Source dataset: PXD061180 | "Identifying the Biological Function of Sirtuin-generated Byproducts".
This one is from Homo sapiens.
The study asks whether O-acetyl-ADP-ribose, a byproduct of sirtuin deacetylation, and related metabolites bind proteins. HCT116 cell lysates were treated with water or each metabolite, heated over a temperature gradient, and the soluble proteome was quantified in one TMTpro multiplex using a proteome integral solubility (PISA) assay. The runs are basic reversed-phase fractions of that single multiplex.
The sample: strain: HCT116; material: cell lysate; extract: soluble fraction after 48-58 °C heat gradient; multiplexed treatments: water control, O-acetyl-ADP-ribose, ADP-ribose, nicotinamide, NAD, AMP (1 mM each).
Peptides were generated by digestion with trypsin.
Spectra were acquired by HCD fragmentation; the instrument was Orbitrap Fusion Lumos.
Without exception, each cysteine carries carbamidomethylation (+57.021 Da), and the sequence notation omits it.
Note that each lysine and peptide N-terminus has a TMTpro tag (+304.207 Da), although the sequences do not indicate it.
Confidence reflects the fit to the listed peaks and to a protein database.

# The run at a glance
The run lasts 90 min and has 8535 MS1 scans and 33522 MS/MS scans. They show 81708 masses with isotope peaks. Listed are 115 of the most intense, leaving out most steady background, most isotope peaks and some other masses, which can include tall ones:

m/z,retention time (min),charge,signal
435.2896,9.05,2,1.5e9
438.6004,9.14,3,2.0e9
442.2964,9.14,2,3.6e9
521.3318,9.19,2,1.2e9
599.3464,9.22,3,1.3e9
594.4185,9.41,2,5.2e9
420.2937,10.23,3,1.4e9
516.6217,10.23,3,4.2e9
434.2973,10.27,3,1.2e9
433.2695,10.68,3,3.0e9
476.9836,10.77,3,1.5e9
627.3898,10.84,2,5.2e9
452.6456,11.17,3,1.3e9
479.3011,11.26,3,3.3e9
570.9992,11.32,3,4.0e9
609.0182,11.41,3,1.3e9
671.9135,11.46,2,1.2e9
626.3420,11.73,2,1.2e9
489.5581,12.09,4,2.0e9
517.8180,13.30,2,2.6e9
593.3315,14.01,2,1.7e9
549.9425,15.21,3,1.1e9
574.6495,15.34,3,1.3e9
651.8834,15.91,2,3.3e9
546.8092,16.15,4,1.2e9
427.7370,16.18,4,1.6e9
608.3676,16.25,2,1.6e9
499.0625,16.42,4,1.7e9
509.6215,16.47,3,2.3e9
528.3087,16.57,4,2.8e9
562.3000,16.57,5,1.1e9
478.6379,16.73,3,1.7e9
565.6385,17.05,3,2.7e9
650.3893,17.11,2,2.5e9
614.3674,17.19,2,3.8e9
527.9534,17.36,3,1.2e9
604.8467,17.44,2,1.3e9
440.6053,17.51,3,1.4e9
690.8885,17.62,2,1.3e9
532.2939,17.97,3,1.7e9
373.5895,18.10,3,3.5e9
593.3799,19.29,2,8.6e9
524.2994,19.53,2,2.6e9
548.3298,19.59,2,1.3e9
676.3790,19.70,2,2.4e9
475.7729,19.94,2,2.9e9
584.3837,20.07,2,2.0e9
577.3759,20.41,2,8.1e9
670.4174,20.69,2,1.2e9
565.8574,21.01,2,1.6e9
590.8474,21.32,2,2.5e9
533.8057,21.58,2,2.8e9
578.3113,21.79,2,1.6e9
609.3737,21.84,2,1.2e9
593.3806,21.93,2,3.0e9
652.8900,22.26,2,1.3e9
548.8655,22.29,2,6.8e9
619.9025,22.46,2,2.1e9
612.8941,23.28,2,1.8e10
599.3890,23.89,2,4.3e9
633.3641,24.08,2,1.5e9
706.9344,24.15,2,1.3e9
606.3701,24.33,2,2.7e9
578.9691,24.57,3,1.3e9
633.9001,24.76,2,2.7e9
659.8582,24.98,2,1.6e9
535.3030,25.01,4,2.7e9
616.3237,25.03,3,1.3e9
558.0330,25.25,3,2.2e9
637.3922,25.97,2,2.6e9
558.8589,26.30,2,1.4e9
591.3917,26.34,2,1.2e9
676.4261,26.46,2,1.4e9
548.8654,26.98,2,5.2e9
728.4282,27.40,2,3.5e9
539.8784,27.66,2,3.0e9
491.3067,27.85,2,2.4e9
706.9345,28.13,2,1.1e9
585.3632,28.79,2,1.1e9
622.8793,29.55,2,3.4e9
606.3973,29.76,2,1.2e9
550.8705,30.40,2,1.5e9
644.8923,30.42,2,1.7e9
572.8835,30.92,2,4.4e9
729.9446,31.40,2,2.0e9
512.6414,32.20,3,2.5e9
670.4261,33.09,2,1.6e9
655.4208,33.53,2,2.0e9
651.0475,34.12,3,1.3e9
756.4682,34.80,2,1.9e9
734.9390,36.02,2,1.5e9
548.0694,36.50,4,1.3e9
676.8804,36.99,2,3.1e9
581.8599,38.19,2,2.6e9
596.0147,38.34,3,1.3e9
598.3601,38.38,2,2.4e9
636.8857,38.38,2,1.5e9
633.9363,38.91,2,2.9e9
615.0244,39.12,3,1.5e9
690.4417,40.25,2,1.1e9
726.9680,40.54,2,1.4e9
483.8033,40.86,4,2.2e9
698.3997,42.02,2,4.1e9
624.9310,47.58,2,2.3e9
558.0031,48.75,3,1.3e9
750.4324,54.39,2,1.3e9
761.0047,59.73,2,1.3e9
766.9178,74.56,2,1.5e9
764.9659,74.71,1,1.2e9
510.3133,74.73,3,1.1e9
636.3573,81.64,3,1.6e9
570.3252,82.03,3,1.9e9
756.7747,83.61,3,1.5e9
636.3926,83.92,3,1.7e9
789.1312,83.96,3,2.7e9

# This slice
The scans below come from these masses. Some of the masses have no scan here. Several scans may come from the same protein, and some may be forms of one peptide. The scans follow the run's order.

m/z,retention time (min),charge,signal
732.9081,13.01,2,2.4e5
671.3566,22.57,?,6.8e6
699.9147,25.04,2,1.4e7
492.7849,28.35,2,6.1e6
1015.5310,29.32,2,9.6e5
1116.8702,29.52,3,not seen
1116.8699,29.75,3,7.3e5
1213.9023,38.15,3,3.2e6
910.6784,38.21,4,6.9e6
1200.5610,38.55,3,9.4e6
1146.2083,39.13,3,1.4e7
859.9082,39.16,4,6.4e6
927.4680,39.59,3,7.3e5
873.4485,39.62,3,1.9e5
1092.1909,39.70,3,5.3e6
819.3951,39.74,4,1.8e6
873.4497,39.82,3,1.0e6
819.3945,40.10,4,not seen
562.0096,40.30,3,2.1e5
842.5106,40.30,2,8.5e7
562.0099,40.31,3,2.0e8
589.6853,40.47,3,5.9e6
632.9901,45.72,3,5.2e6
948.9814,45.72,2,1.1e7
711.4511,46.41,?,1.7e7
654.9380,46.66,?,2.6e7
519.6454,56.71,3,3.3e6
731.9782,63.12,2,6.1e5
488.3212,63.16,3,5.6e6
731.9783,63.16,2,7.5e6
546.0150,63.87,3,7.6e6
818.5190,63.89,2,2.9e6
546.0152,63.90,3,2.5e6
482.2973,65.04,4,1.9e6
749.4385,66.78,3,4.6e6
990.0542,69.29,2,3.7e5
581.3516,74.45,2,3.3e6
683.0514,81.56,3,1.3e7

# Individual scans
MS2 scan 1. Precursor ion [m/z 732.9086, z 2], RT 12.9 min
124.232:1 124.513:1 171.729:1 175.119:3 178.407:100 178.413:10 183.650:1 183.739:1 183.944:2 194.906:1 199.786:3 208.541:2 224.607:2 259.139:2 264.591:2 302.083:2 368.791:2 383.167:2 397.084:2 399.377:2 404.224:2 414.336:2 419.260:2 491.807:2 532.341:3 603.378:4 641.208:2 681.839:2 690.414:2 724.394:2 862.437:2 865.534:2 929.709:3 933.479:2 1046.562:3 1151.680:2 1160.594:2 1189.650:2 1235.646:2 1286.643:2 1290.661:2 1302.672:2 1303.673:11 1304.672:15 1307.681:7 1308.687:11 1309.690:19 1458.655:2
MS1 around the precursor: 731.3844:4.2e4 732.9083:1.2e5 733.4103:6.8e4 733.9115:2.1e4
Annotated peaks: 175.119 [y1] | 404.224 [y3] | 862.437 [y8] | 933.479 [y9] | 1046.562 [y10] | 419.260 [b1] | 532.341 [b2] | 603.378 [b3] | 690.414 [b4] | 1189.650 [b9] | 259.139 [y2-17] | 724.394 [parent-17^2]
Peptide candidates:
1) NIASGNSLQTR (confidence 0.90)

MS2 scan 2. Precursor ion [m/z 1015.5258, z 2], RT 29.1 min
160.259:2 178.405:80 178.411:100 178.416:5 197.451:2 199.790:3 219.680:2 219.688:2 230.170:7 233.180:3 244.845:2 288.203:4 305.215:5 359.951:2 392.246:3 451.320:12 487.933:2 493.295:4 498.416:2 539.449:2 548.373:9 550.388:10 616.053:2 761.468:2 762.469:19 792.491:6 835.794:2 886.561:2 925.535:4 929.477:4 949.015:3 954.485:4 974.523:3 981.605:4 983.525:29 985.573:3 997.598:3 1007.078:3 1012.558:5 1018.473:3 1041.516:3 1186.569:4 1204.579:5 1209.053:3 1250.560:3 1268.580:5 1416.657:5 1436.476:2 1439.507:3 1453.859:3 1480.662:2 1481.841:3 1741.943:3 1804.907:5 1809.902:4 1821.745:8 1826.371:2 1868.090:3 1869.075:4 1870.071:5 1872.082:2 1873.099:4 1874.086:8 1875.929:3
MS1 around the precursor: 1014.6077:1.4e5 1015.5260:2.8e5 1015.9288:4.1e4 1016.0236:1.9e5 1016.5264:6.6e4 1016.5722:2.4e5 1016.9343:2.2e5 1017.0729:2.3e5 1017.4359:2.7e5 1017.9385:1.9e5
Annotated peaks: 451.320 [y1] | 550.388 [y2] | 762.469 [y4] | 925.535 [y5] | 1012.558 [y6] | 392.246 [b1] | 493.295 [b2] | 1268.580 [b9] | 1480.662 [b11] | 954.485 [b7-64] | 1041.516 [b8-64] | 1204.579 [b9-64] | 1250.560 [b9-18] | 1416.657 [b11-64] | 983.525 [parent-64^2] | 305.215 [cleaved tag]
Peptide candidates:
1) STM[+15.9949]GSSFSYPDVK (confidence 0.99)

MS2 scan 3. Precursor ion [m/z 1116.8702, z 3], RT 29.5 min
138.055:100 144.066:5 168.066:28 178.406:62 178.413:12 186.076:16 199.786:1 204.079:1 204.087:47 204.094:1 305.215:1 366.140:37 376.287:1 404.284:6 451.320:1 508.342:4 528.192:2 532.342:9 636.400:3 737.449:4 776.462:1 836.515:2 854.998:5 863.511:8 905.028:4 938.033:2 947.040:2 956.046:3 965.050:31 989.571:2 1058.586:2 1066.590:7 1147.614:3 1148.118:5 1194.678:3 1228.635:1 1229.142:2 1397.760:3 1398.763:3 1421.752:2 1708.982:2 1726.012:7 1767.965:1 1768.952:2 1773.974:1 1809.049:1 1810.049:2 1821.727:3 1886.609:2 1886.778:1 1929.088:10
Annotated peaks: 451.320 [y1] | 508.342 [y2] | 636.400 [y3] | 737.449 [y4] | 836.515 [y5] | 1194.678 [y8] | 404.284 [b1] | 532.342 [b2] | 776.462 [b4] | 989.571 [b6] | 376.287 [a1] | 138.055 [HexNAc fragment oxonium] | 144.066 [HexNAc fragment oxonium] | 168.066 [HexNAc-2H2O oxonium] | 186.076 [HexNAc-H2O oxonium] | 204.087 [HexNAc oxonium] | 366.140 [HexHexNAc oxonium] | 528.192 [Hex2HexNAc oxonium] | 863.511 [Y0^2] | 965.050 [Y1^2] | 1066.590 [Y2^2] | 1147.614 [Y3^2] | 1228.635 [Y4^2] | 1726.012 [Y0] | 1929.088 [Y1] | 305.215 [cleaved tag] | 1148.118 [Y3^2 isotope] | 1229.142 [Y4^2 isotope]
Peptide candidates:
1) VQPFN[+1622.5816]VTQGK (confidence 0.90)

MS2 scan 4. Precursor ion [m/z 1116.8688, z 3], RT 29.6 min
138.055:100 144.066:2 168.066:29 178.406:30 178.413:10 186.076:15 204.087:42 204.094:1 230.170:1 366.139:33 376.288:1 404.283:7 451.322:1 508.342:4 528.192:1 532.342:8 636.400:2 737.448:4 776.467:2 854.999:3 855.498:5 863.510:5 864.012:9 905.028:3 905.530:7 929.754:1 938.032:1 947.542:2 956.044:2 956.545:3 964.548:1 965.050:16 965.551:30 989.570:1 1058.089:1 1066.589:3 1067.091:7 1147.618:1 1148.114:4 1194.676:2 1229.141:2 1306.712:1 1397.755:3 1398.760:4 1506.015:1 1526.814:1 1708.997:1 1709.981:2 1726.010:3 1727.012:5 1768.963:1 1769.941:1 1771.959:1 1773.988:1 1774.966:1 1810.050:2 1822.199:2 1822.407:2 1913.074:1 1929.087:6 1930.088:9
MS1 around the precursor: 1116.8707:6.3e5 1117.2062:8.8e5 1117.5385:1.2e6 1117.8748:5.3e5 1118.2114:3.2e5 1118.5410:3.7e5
Annotated peaks: 451.322 [y1] | 508.342 [y2] | 636.400 [y3] | 737.448 [y4] | 1194.676 [y8] | 404.283 [b1] | 532.342 [b2] | 776.467 [b4] | 989.570 [b6] | 376.288 [a1] | 138.055 [HexNAc fragment oxonium] | 144.066 [HexNAc fragment oxonium] | 168.066 [HexNAc-2H2O oxonium] | 186.076 [HexNAc-H2O oxonium] | 204.087 [HexNAc oxonium] | 366.139 [HexHexNAc oxonium] | 528.192 [Hex2HexNAc oxonium] | 863.510 [Y0^2] | 965.050 [Y1^2] | 1066.589 [Y2^2] | 1147.618 [Y3^2] | 1726.010 [Y0] | 1929.087 [Y1] | 864.012 [Y0^2 isotope] | 965.551 [Y1^2 isotope] | 1067.091 [Y2^2 isotope] | 1727.012 [Y0 isotope] | 1930.088 [Y1 isotope]
Peptide candidates:
1) VQPFN[+1622.5816]VTQGK (confidence 0.90)

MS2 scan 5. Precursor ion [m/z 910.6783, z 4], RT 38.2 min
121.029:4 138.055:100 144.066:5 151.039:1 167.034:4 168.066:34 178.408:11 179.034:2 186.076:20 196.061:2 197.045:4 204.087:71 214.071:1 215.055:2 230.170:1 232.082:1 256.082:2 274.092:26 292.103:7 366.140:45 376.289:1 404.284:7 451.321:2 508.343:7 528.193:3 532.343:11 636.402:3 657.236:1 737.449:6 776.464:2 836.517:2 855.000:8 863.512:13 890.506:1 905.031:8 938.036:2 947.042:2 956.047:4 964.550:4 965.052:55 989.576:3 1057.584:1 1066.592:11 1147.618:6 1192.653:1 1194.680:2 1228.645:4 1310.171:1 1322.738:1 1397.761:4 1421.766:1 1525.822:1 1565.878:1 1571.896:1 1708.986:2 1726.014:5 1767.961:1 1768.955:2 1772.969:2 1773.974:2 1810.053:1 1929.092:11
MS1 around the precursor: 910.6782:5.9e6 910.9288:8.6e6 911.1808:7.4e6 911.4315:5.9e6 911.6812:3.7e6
Annotated peaks: 451.321 [y1] | 508.343 [y2] | 636.402 [y3] | 737.449 [y4] | 836.517 [y5] | 1194.680 [y8] | 1322.738 [y9] | 404.284 [b1] | 532.343 [b2] | 776.464 [b4] | 890.506 [b5] | 989.576 [b6] | 376.289 [a1] | 138.055 [HexNAc fragment oxonium] | 144.066 [HexNAc fragment oxonium] | 168.066 [HexNAc-2H2O oxonium] | 186.076 [HexNAc-H2O oxonium] | 204.087 [HexNAc oxonium] | 274.092 [NeuAc-H2O oxonium] | 292.103 [NeuAc oxonium] | 366.140 [HexHexNAc oxonium] | 528.193 [Hex2HexNAc oxonium] | 657.236 [HexHexNAcNeuAc oxonium] | 863.512 [Y0^2] | 965.052 [Y1^2] | 1066.592 [Y2^2] | 1147.618 [Y3^2] | 1228.645 [Y4^2] | 1726.014 [Y0] | 1929.092 [Y1]
Peptide candidates:
1) VQPFN[+1913.6770]VTQGK (confidence 0.90)

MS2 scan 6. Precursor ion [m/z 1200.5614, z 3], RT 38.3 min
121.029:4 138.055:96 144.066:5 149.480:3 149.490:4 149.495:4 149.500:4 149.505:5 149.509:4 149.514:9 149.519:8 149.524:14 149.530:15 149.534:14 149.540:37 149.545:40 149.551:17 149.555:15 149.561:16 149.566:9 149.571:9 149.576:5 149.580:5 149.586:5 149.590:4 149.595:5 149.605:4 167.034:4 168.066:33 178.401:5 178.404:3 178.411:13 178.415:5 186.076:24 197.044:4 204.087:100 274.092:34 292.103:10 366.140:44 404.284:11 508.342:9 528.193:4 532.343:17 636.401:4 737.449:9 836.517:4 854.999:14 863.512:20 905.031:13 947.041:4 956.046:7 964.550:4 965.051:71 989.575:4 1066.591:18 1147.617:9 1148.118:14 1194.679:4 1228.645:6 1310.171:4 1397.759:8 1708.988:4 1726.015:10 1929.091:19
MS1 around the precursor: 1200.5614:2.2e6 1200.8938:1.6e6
Annotated peaks: 508.342 [y2] | 636.401 [y3] | 737.449 [y4] | 836.517 [y5] | 1194.679 [y8] | 404.284 [b1] | 532.343 [b2] | 989.575 [b6] | 138.055 [HexNAc fragment oxonium] | 144.066 [HexNAc fragment oxonium] | 168.066 [HexNAc-2H2O oxonium] | 186.076 [HexNAc-H2O oxonium] | 204.087 [HexNAc oxonium] | 274.092 [NeuAc-H2O oxonium] | 292.103 [NeuAc oxonium] | 366.140 [HexHexNAc oxonium] | 528.193 [Hex2HexNAc oxonium] | 863.512 [Y0^2] | 965.051 [Y1^2] | 1066.591 [Y2^2] | 1147.617 [Y3^2] | 1228.645 [Y4^2] | 1726.015 [Y0] | 1929.091 [Y1] | 1148.118 [Y3^2 isotope]
Peptide candidates:
1) VQPFN[+1872.6505]VTQGK as its M+1 isotope (confidence 0.90)

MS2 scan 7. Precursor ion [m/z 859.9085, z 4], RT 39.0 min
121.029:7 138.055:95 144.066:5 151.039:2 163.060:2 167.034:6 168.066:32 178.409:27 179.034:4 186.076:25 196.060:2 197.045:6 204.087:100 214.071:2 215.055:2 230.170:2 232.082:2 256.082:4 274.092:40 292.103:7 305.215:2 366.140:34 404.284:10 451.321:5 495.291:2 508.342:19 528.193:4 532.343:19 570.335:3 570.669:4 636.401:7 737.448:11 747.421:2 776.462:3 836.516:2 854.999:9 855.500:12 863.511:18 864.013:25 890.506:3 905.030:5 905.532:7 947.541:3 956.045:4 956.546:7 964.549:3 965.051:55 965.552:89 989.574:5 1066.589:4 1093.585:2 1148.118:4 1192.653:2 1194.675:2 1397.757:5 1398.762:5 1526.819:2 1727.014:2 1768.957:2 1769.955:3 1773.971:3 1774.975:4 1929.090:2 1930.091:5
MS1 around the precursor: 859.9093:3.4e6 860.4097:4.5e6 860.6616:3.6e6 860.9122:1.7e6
Annotated peaks: 451.321 [y1] | 508.342 [y2] | 636.401 [y3] | 737.448 [y4] | 836.516 [y5] | 1194.675 [y8] | 404.284 [b1] | 532.343 [b2] | 776.462 [b4] | 890.506 [b5] | 989.574 [b6] | 138.055 [HexNAc fragment oxonium] | 144.066 [HexNAc fragment oxonium] | 168.066 [HexNAc-2H2O oxonium] | 186.076 [HexNAc-H2O oxonium] | 204.087 [HexNAc oxonium] | 274.092 [NeuAc-H2O oxonium] | 292.103 [NeuAc oxonium] | 366.140 [HexHexNAc oxonium] | 528.193 [Hex2HexNAc oxonium] | 863.511 [Y0^2] | 965.051 [Y1^2] | 1066.589 [Y2^2] | 1929.090 [Y1] | 305.215 [cleaved tag] | 864.013 [Y0^2 isotope] | 965.552 [Y1^2 isotope] | 1930.091 [Y1 isotope]
Peptide candidates:
1) VQPFN[+1710.5977]VTQGK (confidence 0.90)

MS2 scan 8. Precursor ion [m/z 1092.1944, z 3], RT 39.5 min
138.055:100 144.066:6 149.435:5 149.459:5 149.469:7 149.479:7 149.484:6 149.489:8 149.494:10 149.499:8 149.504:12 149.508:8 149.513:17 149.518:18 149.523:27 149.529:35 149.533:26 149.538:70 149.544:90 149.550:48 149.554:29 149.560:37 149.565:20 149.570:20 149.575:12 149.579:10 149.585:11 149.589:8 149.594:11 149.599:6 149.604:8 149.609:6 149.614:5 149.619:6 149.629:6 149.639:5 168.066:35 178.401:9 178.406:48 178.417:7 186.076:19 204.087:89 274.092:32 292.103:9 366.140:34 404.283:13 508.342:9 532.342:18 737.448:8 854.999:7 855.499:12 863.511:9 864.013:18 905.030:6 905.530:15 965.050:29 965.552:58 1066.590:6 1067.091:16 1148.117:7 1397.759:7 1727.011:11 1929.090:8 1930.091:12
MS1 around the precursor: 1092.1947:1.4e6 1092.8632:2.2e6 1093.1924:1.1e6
Annotated peaks: 508.342 [y2] | 737.448 [y4] | 404.283 [b1] | 532.342 [b2] | 138.055 [HexNAc fragment oxonium] | 144.066 [HexNAc fragment oxonium] | 168.066 [HexNAc-2H2O oxonium] | 186.076 [HexNAc-H2O oxonium] | 204.087 [HexNAc oxonium] | 274.092 [NeuAc-H2O oxonium] | 292.103 [NeuAc oxonium] | 366.140 [HexHexNAc oxonium] | 863.511 [Y0^2] | 965.050 [Y1^2] | 1066.590 [Y2^2] | 1929.090 [Y1] | 864.013 [Y0^2 isotope] | 965.552 [Y1^2 isotope] | 1930.091 [Y1 isotope]
Peptide candidates:
1) VQPFN[+1548.5448]VTQGK (confidence 0.90)

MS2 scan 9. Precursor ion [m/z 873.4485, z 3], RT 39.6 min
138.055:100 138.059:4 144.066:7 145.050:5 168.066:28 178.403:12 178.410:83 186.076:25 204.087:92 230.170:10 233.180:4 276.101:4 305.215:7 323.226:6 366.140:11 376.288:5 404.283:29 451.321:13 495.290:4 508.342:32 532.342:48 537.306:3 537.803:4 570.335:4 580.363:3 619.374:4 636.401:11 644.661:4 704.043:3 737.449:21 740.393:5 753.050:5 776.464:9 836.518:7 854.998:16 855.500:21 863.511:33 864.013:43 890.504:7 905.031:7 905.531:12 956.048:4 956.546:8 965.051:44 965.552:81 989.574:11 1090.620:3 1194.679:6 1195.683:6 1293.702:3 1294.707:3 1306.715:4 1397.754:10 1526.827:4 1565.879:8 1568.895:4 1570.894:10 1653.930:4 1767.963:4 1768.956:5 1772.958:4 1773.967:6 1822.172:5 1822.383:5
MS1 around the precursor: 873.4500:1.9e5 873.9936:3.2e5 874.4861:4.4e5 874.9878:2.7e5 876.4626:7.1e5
Annotated peaks: 451.321 [y1] | 508.342 [y2] | 636.401 [y3] | 737.449 [y4] | 836.518 [y5] | 1194.679 [y8] | 404.283 [b1] | 532.342 [b2] | 776.464 [b4] | 890.504 [b5] | 989.574 [b6] | 1090.620 [b7] | 619.374 [y3-17] | 376.288 [a1] | 138.055 [HexNAc fragment oxonium] | 144.066 [HexNAc fragment oxonium] | 168.066 [HexNAc-2H2O oxonium] | 186.076 [HexNAc-H2O oxonium] | 204.087 [HexNAc oxonium] | 366.140 [HexHexNAc oxonium] | 863.511 [Y0^2] | 965.051 [Y1^2] | 305.215 [cleaved tag] | 864.013 [Y0^2 isotope] | 965.552 [Y1^2 isotope] | 1195.683 [y8 isotope]
Peptide candidates:
1) VQPFN[+892.3172]VTQGK (confidence 0.90)

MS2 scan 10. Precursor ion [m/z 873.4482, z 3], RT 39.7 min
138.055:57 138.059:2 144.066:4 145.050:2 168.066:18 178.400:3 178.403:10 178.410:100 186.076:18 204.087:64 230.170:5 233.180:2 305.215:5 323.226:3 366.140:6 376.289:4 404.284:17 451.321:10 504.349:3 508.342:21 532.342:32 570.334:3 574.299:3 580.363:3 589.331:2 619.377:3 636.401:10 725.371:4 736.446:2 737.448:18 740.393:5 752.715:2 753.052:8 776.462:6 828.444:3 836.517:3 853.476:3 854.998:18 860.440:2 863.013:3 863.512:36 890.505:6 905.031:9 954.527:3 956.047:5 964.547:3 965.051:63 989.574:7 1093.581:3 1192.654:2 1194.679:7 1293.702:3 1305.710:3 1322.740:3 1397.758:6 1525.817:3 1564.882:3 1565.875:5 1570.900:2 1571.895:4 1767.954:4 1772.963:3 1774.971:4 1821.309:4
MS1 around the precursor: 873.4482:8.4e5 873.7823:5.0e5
Annotated peaks: 451.321 [y1] | 508.342 [y2] | 636.401 [y3] | 737.448 [y4] | 836.517 [y5] | 1194.679 [y8] | 1322.740 [y9] | 404.284 [b1] | 532.342 [b2] | 776.462 [b4] | 890.505 [b5] | 989.574 [b6] | 619.377 [y3-17] | 589.331 [y8-17^2] | 1305.710 [y9-17] | 376.289 [a1] | 504.349 [a2] | 138.055 [HexNAc fragment oxonium] | 144.066 [HexNAc fragment oxonium] | 168.066 [HexNAc-2H2O oxonium] | 186.076 [HexNAc-H2O oxonium] | 204.087 [HexNAc oxonium] | 366.140 [HexHexNAc oxonium] | 863.512 [Y0^2] | 965.051 [Y1^2] | 305.215 [cleaved tag]
Peptide candidates:
1) VQPFN[+892.3172]VTQGK (confidence 0.90)

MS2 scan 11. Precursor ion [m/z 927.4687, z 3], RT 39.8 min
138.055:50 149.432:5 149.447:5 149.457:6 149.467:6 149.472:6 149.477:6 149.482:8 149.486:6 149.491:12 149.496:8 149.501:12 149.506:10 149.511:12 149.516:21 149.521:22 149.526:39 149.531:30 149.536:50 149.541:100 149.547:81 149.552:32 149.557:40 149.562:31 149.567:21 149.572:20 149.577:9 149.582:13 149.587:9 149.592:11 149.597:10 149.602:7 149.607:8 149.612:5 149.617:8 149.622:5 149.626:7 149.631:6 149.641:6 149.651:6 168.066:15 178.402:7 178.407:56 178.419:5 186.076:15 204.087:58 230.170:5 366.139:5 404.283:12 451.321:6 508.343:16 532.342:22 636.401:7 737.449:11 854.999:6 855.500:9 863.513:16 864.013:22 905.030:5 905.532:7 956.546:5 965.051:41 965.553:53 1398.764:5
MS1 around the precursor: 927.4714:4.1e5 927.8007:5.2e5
Annotated peaks: 451.321 [y1] | 508.343 [y2] | 636.401 [y3] | 737.449 [y4] | 404.283 [b1] | 532.342 [b2] | 138.055 [HexNAc fragment oxonium] | 168.066 [HexNAc-2H2O oxonium] | 186.076 [HexNAc-H2O oxonium] | 204.087 [HexNAc oxonium] | 366.139 [HexHexNAc oxonium] | 863.513 [Y0^2] | 965.051 [Y1^2] | 864.013 [Y0^2 isotope] | 965.553 [Y1^2 isotope]
Peptide candidates:
1) VQPFN[+1054.3700]VTQGK (confidence 0.90)

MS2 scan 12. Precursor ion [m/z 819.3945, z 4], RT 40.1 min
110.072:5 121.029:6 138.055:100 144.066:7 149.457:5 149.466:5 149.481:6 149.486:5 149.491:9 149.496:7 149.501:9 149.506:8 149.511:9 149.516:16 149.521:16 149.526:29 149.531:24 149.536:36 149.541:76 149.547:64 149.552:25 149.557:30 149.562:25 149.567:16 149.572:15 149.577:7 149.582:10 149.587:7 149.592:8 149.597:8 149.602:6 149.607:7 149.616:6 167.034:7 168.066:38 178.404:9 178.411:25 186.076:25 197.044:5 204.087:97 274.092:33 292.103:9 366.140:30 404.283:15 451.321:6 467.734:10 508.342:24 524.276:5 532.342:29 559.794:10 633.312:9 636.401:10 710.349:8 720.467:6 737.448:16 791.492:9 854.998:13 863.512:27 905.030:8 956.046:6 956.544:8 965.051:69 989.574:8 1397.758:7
Annotated peaks: 451.321 [y1] | 508.342 [y2] | 636.401 [y3] | 737.448 [y4] | 404.283 [b1] | 532.342 [b2] | 989.574 [b6] | 138.055 [HexNAc fragment oxonium] | 144.066 [HexNAc fragment oxonium] | 168.066 [HexNAc-2H2O oxonium] | 186.076 [HexNAc-H2O oxonium] | 204.087 [HexNAc oxonium] | 274.092 [NeuAc-H2O oxonium] | 292.103 [NeuAc oxonium] | 366.140 [HexHexNAc oxonium] | 863.512 [Y0^2] | 965.051 [Y1^2]
Peptide candidates:
1) VQPFN[+1548.5448]VTQGK (confidence 0.90)

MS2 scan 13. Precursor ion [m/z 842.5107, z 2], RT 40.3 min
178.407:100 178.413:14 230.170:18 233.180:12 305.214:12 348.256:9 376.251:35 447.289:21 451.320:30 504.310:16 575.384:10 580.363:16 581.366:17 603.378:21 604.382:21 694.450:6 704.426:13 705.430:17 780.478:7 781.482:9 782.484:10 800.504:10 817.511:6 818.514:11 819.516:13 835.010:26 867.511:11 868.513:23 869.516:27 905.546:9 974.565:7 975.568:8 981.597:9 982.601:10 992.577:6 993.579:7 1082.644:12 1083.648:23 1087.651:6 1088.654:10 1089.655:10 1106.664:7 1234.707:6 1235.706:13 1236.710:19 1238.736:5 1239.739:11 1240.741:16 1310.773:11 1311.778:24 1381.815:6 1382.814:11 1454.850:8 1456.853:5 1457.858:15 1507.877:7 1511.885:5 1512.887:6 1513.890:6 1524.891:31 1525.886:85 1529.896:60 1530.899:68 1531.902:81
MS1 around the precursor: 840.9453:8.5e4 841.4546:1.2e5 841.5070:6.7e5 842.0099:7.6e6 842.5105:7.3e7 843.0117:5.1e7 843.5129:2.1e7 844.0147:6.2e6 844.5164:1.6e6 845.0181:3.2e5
Annotated peaks: 451.320 [y1] | 580.363 [y2] | 780.478 [y4] | 867.511 [y5] | 376.251 [b1] | 447.289 [b2] | 504.310 [b3] | 603.378 [b4] | 704.426 [b5] | 817.511 [b6] | 348.256 [a1] | 575.384 [a4] | 305.214 [cleaved tag]
Peptide candidates:
1) AAGVTISSIEK (confidence 0.99)

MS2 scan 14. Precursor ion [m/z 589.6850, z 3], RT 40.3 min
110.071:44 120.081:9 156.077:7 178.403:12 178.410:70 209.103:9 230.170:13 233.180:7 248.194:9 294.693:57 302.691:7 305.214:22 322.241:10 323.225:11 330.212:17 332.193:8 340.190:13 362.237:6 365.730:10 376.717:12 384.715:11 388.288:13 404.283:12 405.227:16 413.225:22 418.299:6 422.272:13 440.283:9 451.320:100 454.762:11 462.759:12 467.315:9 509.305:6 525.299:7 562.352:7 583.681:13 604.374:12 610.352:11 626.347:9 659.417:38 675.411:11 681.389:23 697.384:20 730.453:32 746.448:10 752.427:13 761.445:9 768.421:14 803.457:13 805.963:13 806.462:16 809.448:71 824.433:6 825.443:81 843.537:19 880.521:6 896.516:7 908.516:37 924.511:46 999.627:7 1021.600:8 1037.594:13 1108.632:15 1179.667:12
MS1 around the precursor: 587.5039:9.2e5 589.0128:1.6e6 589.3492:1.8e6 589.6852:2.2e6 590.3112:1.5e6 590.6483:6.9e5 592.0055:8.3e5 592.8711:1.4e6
Annotated peaks: nothing assigned
Peptide candidates: none found

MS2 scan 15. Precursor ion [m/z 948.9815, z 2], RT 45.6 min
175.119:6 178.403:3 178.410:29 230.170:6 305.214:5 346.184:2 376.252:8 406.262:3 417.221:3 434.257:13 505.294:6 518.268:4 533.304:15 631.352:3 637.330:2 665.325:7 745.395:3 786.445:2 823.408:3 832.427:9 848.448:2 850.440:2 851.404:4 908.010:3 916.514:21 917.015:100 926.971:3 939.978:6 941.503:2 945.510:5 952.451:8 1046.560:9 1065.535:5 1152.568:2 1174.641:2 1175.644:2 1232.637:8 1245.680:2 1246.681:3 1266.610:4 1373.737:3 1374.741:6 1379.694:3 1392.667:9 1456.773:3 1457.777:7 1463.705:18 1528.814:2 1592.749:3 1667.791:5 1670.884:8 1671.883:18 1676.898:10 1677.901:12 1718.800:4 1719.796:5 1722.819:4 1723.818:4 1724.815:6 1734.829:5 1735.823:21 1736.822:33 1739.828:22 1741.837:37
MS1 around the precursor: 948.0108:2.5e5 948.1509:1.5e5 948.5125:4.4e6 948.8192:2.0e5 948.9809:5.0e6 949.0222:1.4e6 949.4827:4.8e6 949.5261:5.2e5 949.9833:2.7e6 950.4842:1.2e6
Annotated peaks: 175.119 [y1] | 346.184 [y3] | 417.221 [y4] | 518.268 [y5] | 631.352 [y6] | 745.395 [y7] | 832.427 [y8] | 945.510 [y9] | 1046.560 [y10] | 1232.637 [y11] | 1392.667 [y12] | 1463.705 [y13] | 434.257 [b1] | 505.294 [b2] | 665.325 [b3] | 851.404 [b4] | 952.451 [b5] | 1065.535 [b6] | 1152.568 [b7] | 1266.610 [b8] | 1379.694 [b9] | 406.262 [a1] | 637.330 [a3] | 823.408 [a4] | 939.978 [parent-18^2] | 305.214 [cleaved tag]
Peptide candidates:
1) EACWTISNITAGNR (confidence 0.99)

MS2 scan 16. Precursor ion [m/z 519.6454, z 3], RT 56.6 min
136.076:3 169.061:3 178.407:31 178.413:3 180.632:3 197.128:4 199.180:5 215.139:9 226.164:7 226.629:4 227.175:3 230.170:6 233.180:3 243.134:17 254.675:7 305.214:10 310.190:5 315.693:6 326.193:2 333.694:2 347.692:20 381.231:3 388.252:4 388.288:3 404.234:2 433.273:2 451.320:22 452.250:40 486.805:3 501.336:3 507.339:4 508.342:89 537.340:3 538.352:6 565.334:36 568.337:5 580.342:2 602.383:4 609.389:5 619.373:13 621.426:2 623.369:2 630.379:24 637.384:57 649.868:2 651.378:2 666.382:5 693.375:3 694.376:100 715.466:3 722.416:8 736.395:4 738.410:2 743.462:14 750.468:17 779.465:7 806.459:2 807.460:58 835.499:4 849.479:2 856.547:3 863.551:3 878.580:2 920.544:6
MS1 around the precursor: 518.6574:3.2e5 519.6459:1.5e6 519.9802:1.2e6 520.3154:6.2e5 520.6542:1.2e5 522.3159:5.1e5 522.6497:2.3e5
Annotated peaks: 451.320 [y1] | 226.164 [y1^2] | 508.342 [y2] | 254.675 [y2^2] | 637.384 [y3] | 750.468 [y4] | 863.551 [y5] | 452.250 [b1] | 565.334 [b2] | 694.376 [b3] | 807.460 [b4] | 920.544 [b5] | 619.373 [y3-18] | 310.190 [y3-18^2] | 501.336 [b2-64] | 630.379 [b3-64] | 743.462 [b4-64] | 856.547 [b5-64] | 537.340 [a2] | 666.382 [a3] | 779.465 [a4] | 199.180 [internal IL-28] | 215.139 [internal LE-28] | 227.175 [internal IL] | 243.134 [internal LE] | 305.214 [cleaved tag]
Peptide candidates:
1) M[+15.9949]LEILEGK (confidence 0.99)

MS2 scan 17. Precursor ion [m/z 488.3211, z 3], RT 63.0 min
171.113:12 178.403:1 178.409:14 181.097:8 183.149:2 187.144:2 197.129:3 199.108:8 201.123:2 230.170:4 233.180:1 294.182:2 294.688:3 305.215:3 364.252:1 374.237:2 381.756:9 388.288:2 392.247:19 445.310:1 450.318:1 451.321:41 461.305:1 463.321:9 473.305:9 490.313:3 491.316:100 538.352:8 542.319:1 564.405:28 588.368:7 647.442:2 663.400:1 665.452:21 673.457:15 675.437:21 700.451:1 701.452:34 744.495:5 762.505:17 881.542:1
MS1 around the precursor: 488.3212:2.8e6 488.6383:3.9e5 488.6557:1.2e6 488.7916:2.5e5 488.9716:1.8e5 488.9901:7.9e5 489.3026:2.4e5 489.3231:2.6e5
Annotated peaks: 451.321 [y1] | 564.405 [y2] | 665.452 [y3] | 762.505 [y4] | 381.756 [y4^2] | 392.247 [b1] | 491.316 [b2] | 588.368 [b3] | 701.452 [b4] | 647.442 [y3-18] | 744.495 [y4-18] | 473.305 [b2-18] | 881.542 [b6-18] | 364.252 [a1] | 463.321 [a2] | 673.457 [a4] | 171.113 [internal PT-28] | 181.097 [internal PT-18] | 197.129 [internal VP] | 199.108 [internal PT] | 305.215 [cleaved tag]
Peptide candidates:
1) SVPLPTLK (confidence 0.99)

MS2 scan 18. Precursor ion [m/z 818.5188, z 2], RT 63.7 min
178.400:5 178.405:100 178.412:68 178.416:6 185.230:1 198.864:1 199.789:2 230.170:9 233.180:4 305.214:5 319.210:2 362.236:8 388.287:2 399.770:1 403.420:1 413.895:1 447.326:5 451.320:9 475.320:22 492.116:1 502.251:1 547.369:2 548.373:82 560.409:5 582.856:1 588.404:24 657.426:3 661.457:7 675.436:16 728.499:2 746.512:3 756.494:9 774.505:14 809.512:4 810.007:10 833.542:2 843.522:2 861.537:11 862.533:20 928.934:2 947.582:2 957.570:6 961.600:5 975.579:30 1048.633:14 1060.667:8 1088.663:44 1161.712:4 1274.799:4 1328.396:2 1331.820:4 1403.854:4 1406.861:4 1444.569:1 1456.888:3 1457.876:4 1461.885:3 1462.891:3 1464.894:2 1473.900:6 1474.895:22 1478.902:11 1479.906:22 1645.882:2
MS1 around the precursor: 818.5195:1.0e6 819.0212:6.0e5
Annotated peaks: 451.320 [y1] | 548.373 [y2] | 661.457 [y3] | 862.533 [y5] | 961.600 [y6] | 1048.633 [y7] | 1161.712 [y8] | 1274.799 [y9] | 362.236 [b1] | 475.320 [b2] | 588.404 [b3] | 675.436 [b4] | 774.505 [b5] | 861.537 [b6] | 975.579 [b7] | 1088.663 [b8] | 657.426 [b4-18] | 756.494 [b5-18] | 843.522 [b6-18] | 957.570 [b7-18] | 447.326 [a2] | 560.409 [a3] | 746.512 [a5] | 833.542 [a6] | 947.582 [a7] | 1060.667 [a8] | 809.512 [parent-18^2] | 810.007 [parent-17^2] | 305.214 [cleaved tag]
Peptide candidates:
1) GLISVSNLPK (confidence 0.99)

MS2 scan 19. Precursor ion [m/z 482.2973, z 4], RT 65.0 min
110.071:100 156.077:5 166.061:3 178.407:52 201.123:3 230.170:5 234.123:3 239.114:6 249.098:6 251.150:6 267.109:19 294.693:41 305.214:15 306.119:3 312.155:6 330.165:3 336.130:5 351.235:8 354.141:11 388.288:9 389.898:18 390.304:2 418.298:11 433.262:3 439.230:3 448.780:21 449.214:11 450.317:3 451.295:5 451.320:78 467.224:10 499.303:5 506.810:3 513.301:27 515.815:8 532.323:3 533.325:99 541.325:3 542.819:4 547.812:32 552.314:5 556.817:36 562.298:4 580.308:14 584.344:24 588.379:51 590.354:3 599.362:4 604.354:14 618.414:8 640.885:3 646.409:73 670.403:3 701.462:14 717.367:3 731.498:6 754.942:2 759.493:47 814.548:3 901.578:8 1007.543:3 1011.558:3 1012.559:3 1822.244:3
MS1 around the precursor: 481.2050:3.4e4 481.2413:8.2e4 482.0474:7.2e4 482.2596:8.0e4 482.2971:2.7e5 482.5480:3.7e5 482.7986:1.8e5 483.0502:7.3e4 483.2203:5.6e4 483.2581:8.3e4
Annotated peaks: 451.320 [y1] | 588.379 [y2] | 294.693 [y2^2] | 701.462 [y3] | 351.235 [y3^2] | 814.548 [y4] | 901.578 [y5] | 451.295 [y5^2] | 515.815 [y6^2] | 584.344 [y7^2] | 389.898 [y7^3] | 640.885 [y8^2] | 754.942 [y10^2] | 418.298 [b1] | 533.325 [b2] | 646.409 [b3] | 759.493 [b4] | 448.780 [b5^2] | 513.301 [b6^2] | 556.817 [b7^2] | 506.810 [y6-18^2] | 547.812 [b7-18^2] | 604.354 [b8-18^2] | 390.304 [a1] | 618.414 [a3] | 731.498 [a4] | 201.123 [internal SI] | 239.114 [internal HE-28] | 249.098 [internal HE-18] | 251.150 [internal IH] | 267.109 [internal HE] | 312.155 [internal ESI-18] | 330.165 [internal ESI] | 336.130 [internal HES-18] | 354.141 [internal HES] | 467.224 [internal IHES] | 110.071 [H immonium] | 305.214 [cleaved tag]
Peptide candidates:
1) LDLIHESILHK (confidence 0.99)

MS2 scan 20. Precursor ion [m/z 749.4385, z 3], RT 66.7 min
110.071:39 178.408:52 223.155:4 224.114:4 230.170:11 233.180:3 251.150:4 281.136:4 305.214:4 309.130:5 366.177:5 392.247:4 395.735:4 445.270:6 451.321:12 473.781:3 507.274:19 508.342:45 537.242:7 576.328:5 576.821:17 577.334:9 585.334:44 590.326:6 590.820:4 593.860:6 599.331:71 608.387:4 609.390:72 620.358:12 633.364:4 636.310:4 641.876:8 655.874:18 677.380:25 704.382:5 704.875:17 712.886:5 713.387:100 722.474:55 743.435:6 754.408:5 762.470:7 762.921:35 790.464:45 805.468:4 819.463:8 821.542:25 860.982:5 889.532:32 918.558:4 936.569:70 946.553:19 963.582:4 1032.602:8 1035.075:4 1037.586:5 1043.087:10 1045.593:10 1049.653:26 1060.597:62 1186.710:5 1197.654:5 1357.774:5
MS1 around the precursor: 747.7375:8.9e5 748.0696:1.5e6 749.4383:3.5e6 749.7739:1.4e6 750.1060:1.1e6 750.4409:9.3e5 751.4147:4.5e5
Annotated peaks: 451.321 [y1] | 508.342 [y2] | 609.390 [y3] | 722.474 [y4] | 821.542 [y5] | 936.569 [y6] | 1049.653 [y7] | 1186.710 [y8] | 593.860 [y8^2] | 1357.774 [y10] | 392.247 [b1] | 507.274 [b2] | 620.358 [b3] | 677.380 [b4] | 790.464 [b5] | 889.532 [b6] | 946.553 [b7] | 1060.597 [b8] | 1197.654 [b9] | 599.331 [b9^2] | 655.874 [b10^2] | 713.387 [b11^2] | 762.921 [b12^2] | 819.463 [b13^2] | 918.558 [y6-18] | 641.876 [y9-18^2] | 805.468 [y13-17^2] | 590.326 [b9-18^2] | 590.820 [b9-17^2] | 704.382 [b11-18^2] | 704.875 [b11-17^2] | 754.408 [b12-17^2] | 860.982 [b14-18^2] | 762.470 [a5] | 1032.602 [a8] | 743.435 [parent-18^3] | 223.155 [internal HI-28] | 251.150 [internal HI] | 309.130 [internal GNH] | 366.177 [internal HID] | 110.071 [H immonium] | 305.214 [cleaved tag]
Peptide candidates:
1) SDIGLVGNHIDVLTGK (confidence 0.99)

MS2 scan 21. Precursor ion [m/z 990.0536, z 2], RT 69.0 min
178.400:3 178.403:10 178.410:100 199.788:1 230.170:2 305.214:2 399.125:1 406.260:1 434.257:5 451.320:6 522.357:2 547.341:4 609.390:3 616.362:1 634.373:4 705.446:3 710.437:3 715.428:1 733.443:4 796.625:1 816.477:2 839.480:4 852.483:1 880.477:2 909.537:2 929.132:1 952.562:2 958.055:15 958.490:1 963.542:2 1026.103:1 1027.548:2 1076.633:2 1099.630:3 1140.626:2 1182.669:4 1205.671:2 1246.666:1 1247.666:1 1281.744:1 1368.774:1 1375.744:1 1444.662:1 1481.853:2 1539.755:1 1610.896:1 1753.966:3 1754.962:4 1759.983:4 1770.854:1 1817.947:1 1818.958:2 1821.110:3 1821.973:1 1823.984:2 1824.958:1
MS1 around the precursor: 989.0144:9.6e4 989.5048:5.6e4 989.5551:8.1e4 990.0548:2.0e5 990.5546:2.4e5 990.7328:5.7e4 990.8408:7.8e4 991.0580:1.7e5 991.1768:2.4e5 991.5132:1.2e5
Annotated peaks: 451.320 [y1] | 522.357 [y2] | 609.390 [y3] | 710.437 [y4] | 839.480 [y5] | 952.562 [y6] | 1099.630 [y7] | 1246.666 [y8] | 434.257 [b1] | 547.341 [b2] | 634.373 [b3] | 733.443 [b4] | 880.477 [b5] | 1027.548 [b6] | 1140.626 [b7] | 1182.669 [y8-64] | 1281.744 [y9-64] | 1368.774 [y10-64] | 1481.853 [y11-64] | 616.362 [b3-18] | 715.428 [b4-18] | 816.477 [b5-64] | 963.542 [b6-64] | 1076.633 [b7-64] | 1205.671 [b8-64] | 406.260 [a1] | 705.446 [a4] | 852.483 [a5] | 958.055 [parent-64^2] | 305.214 [cleaved tag] | 1247.666 [y8 isotope]
Peptide candidates:
1) ELSVM[+15.9949]FIETSAK (confidence 0.99)

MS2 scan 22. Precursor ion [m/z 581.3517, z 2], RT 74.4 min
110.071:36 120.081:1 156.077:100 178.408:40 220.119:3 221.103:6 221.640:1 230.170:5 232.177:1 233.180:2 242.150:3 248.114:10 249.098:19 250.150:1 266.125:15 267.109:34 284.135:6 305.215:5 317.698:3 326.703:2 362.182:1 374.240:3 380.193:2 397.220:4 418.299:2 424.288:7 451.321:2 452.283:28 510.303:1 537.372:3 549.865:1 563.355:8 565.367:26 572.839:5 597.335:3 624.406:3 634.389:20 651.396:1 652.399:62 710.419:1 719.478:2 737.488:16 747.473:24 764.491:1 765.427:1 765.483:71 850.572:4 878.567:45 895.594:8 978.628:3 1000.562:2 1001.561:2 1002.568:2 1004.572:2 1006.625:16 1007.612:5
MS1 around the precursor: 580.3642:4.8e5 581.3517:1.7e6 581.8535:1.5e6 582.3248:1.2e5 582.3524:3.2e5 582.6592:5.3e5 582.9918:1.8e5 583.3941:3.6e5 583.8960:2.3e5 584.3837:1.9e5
Annotated peaks: 156.077 [y1] | 284.135 [y2] | 397.220 [y3] | 510.303 [y4] | 597.335 [y5] | 710.419 [y6] | 452.283 [b1] | 565.367 [b2] | 652.399 [b3] | 765.483 [b4] | 878.567 [b5] | 1006.625 [b6] | 266.125 [y2-18] | 267.109 [y2-17] | 380.193 [y3-17] | 634.389 [b3-18] | 747.473 [b4-18] | 424.288 [a1] | 537.372 [a2] | 624.406 [a3] | 737.488 [a4] | 850.572 [a5] | 978.628 [a6] | 572.839 [parent-17^2] | 242.150 [internal LQ] | 110.071 [H immonium] | 120.081 [F immonium] | 305.215 [cleaved tag]
Peptide candidates:
1) FLSILQH (confidence 0.90)

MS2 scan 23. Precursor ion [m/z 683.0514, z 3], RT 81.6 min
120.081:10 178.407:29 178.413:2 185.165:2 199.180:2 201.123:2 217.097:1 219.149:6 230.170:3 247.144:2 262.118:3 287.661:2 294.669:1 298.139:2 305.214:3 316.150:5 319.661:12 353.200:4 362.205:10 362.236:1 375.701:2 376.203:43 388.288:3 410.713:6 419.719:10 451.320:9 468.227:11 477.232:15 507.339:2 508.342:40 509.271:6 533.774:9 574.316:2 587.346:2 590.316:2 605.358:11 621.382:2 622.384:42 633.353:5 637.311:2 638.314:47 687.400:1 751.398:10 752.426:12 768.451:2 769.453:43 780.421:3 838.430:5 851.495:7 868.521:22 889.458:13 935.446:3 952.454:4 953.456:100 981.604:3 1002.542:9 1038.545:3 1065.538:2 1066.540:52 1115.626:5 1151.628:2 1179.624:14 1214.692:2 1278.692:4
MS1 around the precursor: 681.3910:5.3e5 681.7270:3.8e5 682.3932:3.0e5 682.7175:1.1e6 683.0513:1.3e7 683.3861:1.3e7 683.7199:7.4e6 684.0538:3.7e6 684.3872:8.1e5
Annotated peaks: 451.320 [y1] | 508.342 [y2] | 622.384 [y3] | 769.453 [y4] | 868.521 [y5] | 981.604 [y6] | 605.358 [y8^2] | 362.236 [b1] | 509.271 [b2] | 638.314 [b3] | 751.398 [b4] | 838.430 [b5] | 953.456 [b6] | 1066.540 [b7] | 1179.624 [b8] | 1278.692 [b9] | 752.426 [y4-17] | 851.495 [y5-17] | 574.316 [b3-64] | 687.400 [b4-64] | 889.458 [b6-64] | 935.446 [b6-18] | 1002.542 [b7-64] | 1115.626 [b8-64] | 1214.692 [b9-64] | 1038.545 [a7] | 1151.628 [a8] | 201.123 [internal LS] | 219.149 [internal VF-28] | 247.144 [internal VF] | 262.118 [internal FN] | 298.139 [internal LSD-18] | 316.150 [internal LSD] | 120.081 [F immonium] | 305.214 [cleaved tag]
Peptide candidates:
1) GM[+15.9949]ELSDLIVFNGK (confidence 0.99)

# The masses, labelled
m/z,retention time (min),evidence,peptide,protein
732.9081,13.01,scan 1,NIASGNSLQTR,KPNA1
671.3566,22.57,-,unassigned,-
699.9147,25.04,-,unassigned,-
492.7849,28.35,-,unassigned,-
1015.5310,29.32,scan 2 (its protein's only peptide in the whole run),STM[+15.9949]GSSFSYPDVK,KDF1 (or a close relative) (rests on one peptide)
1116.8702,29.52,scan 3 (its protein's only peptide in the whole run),VQPFN[+1622.5816]VTQGK,LAMP2 (rests on one peptide)
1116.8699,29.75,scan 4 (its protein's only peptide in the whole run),VQPFN[+1622.5816]VTQGK,LAMP2 (rests on one peptide)
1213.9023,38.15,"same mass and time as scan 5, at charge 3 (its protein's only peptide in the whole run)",VQPFN[+1913.6770]VTQGK,LAMP2 (rests on one peptide)
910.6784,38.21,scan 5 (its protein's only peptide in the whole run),VQPFN[+1913.6770]VTQGK,LAMP2 (rests on one peptide)
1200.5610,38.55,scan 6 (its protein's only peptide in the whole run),VQPFN[+1872.6505]VTQGK as its M+1 isotope,LAMP2 (rests on one peptide)
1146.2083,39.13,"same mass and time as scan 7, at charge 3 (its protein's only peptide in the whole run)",VQPFN[+1710.5977]VTQGK,LAMP2 (rests on one peptide)
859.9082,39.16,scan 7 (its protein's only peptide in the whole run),VQPFN[+1710.5977]VTQGK,LAMP2 (rests on one peptide)
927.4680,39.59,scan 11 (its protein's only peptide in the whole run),VQPFN[+1054.3700]VTQGK,LAMP2 (rests on one peptide)
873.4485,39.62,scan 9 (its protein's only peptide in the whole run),VQPFN[+892.3172]VTQGK,LAMP2 (rests on one peptide)
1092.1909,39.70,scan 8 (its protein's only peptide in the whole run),VQPFN[+1548.5448]VTQGK,LAMP2 (rests on one peptide)
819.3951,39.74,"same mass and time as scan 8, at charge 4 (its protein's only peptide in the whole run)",VQPFN[+1548.5448]VTQGK,LAMP2 (rests on one peptide)
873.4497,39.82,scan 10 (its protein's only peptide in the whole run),VQPFN[+892.3172]VTQGK,LAMP2 (rests on one peptide)
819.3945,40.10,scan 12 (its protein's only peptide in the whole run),VQPFN[+1548.5448]VTQGK,LAMP2 (rests on one peptide)
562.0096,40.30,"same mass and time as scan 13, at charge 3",AAGVTISSIEK,PYCR1
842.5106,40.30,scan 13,AAGVTISSIEK,PYCR1
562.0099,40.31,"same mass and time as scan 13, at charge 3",AAGVTISSIEK,PYCR1
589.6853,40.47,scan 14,unassigned,-
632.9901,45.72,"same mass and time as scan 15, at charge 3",EACWTISNITAGNR,KPNA1 (or a close relative)
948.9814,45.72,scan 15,EACWTISNITAGNR,KPNA1 (or a close relative)
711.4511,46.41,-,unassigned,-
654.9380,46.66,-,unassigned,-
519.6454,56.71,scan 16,M[+15.9949]LEILEGK,EIF4G2
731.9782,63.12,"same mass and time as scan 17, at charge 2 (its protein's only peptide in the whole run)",SVPLPTLK,TOX4 (rests on one peptide)
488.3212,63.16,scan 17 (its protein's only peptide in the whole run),SVPLPTLK,TOX4 (rests on one peptide)
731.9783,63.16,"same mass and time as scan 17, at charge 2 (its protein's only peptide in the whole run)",SVPLPTLK,TOX4 (rests on one peptide)
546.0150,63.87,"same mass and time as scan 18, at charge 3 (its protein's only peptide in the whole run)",GLISVSNLPK,ANP32B (rests on one peptide)
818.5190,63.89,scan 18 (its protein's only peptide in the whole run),GLISVSNLPK,ANP32B (rests on one peptide)
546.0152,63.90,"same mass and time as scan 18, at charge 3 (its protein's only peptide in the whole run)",GLISVSNLPK,ANP32B (rests on one peptide)
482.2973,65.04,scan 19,LDLIHESILHK,EIF4G2
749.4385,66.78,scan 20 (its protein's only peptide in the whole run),SDIGLVGNHIDVLTGK,EDEM2 (rests on one peptide)
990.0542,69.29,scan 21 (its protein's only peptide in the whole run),ELSVM[+15.9949]FIETSAK,RAB6B (rests on one peptide)
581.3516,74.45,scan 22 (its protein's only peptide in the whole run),FLSILQH,DIAPH1 (or a close relative) (rests on one peptide)
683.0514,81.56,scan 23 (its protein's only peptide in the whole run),GM[+15.9949]ELSDLIVFNGK,CANT1 (rests on one peptide)

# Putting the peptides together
- Scans 1 and 15: 2 peptides of Importin subunit alpha-5 (KPNA1, P52294). These scans cover residues 153-163 and 357-370 of its 538 residues. 1 of the peptides could also come from a close relative.
- Scans 16 and 19: 2 peptides of Eukaryotic translation initiation factor 4 gamma 2 (EIF4G2, P78344). These scans cover residues 220-230 and 715-722 of its 907 residues.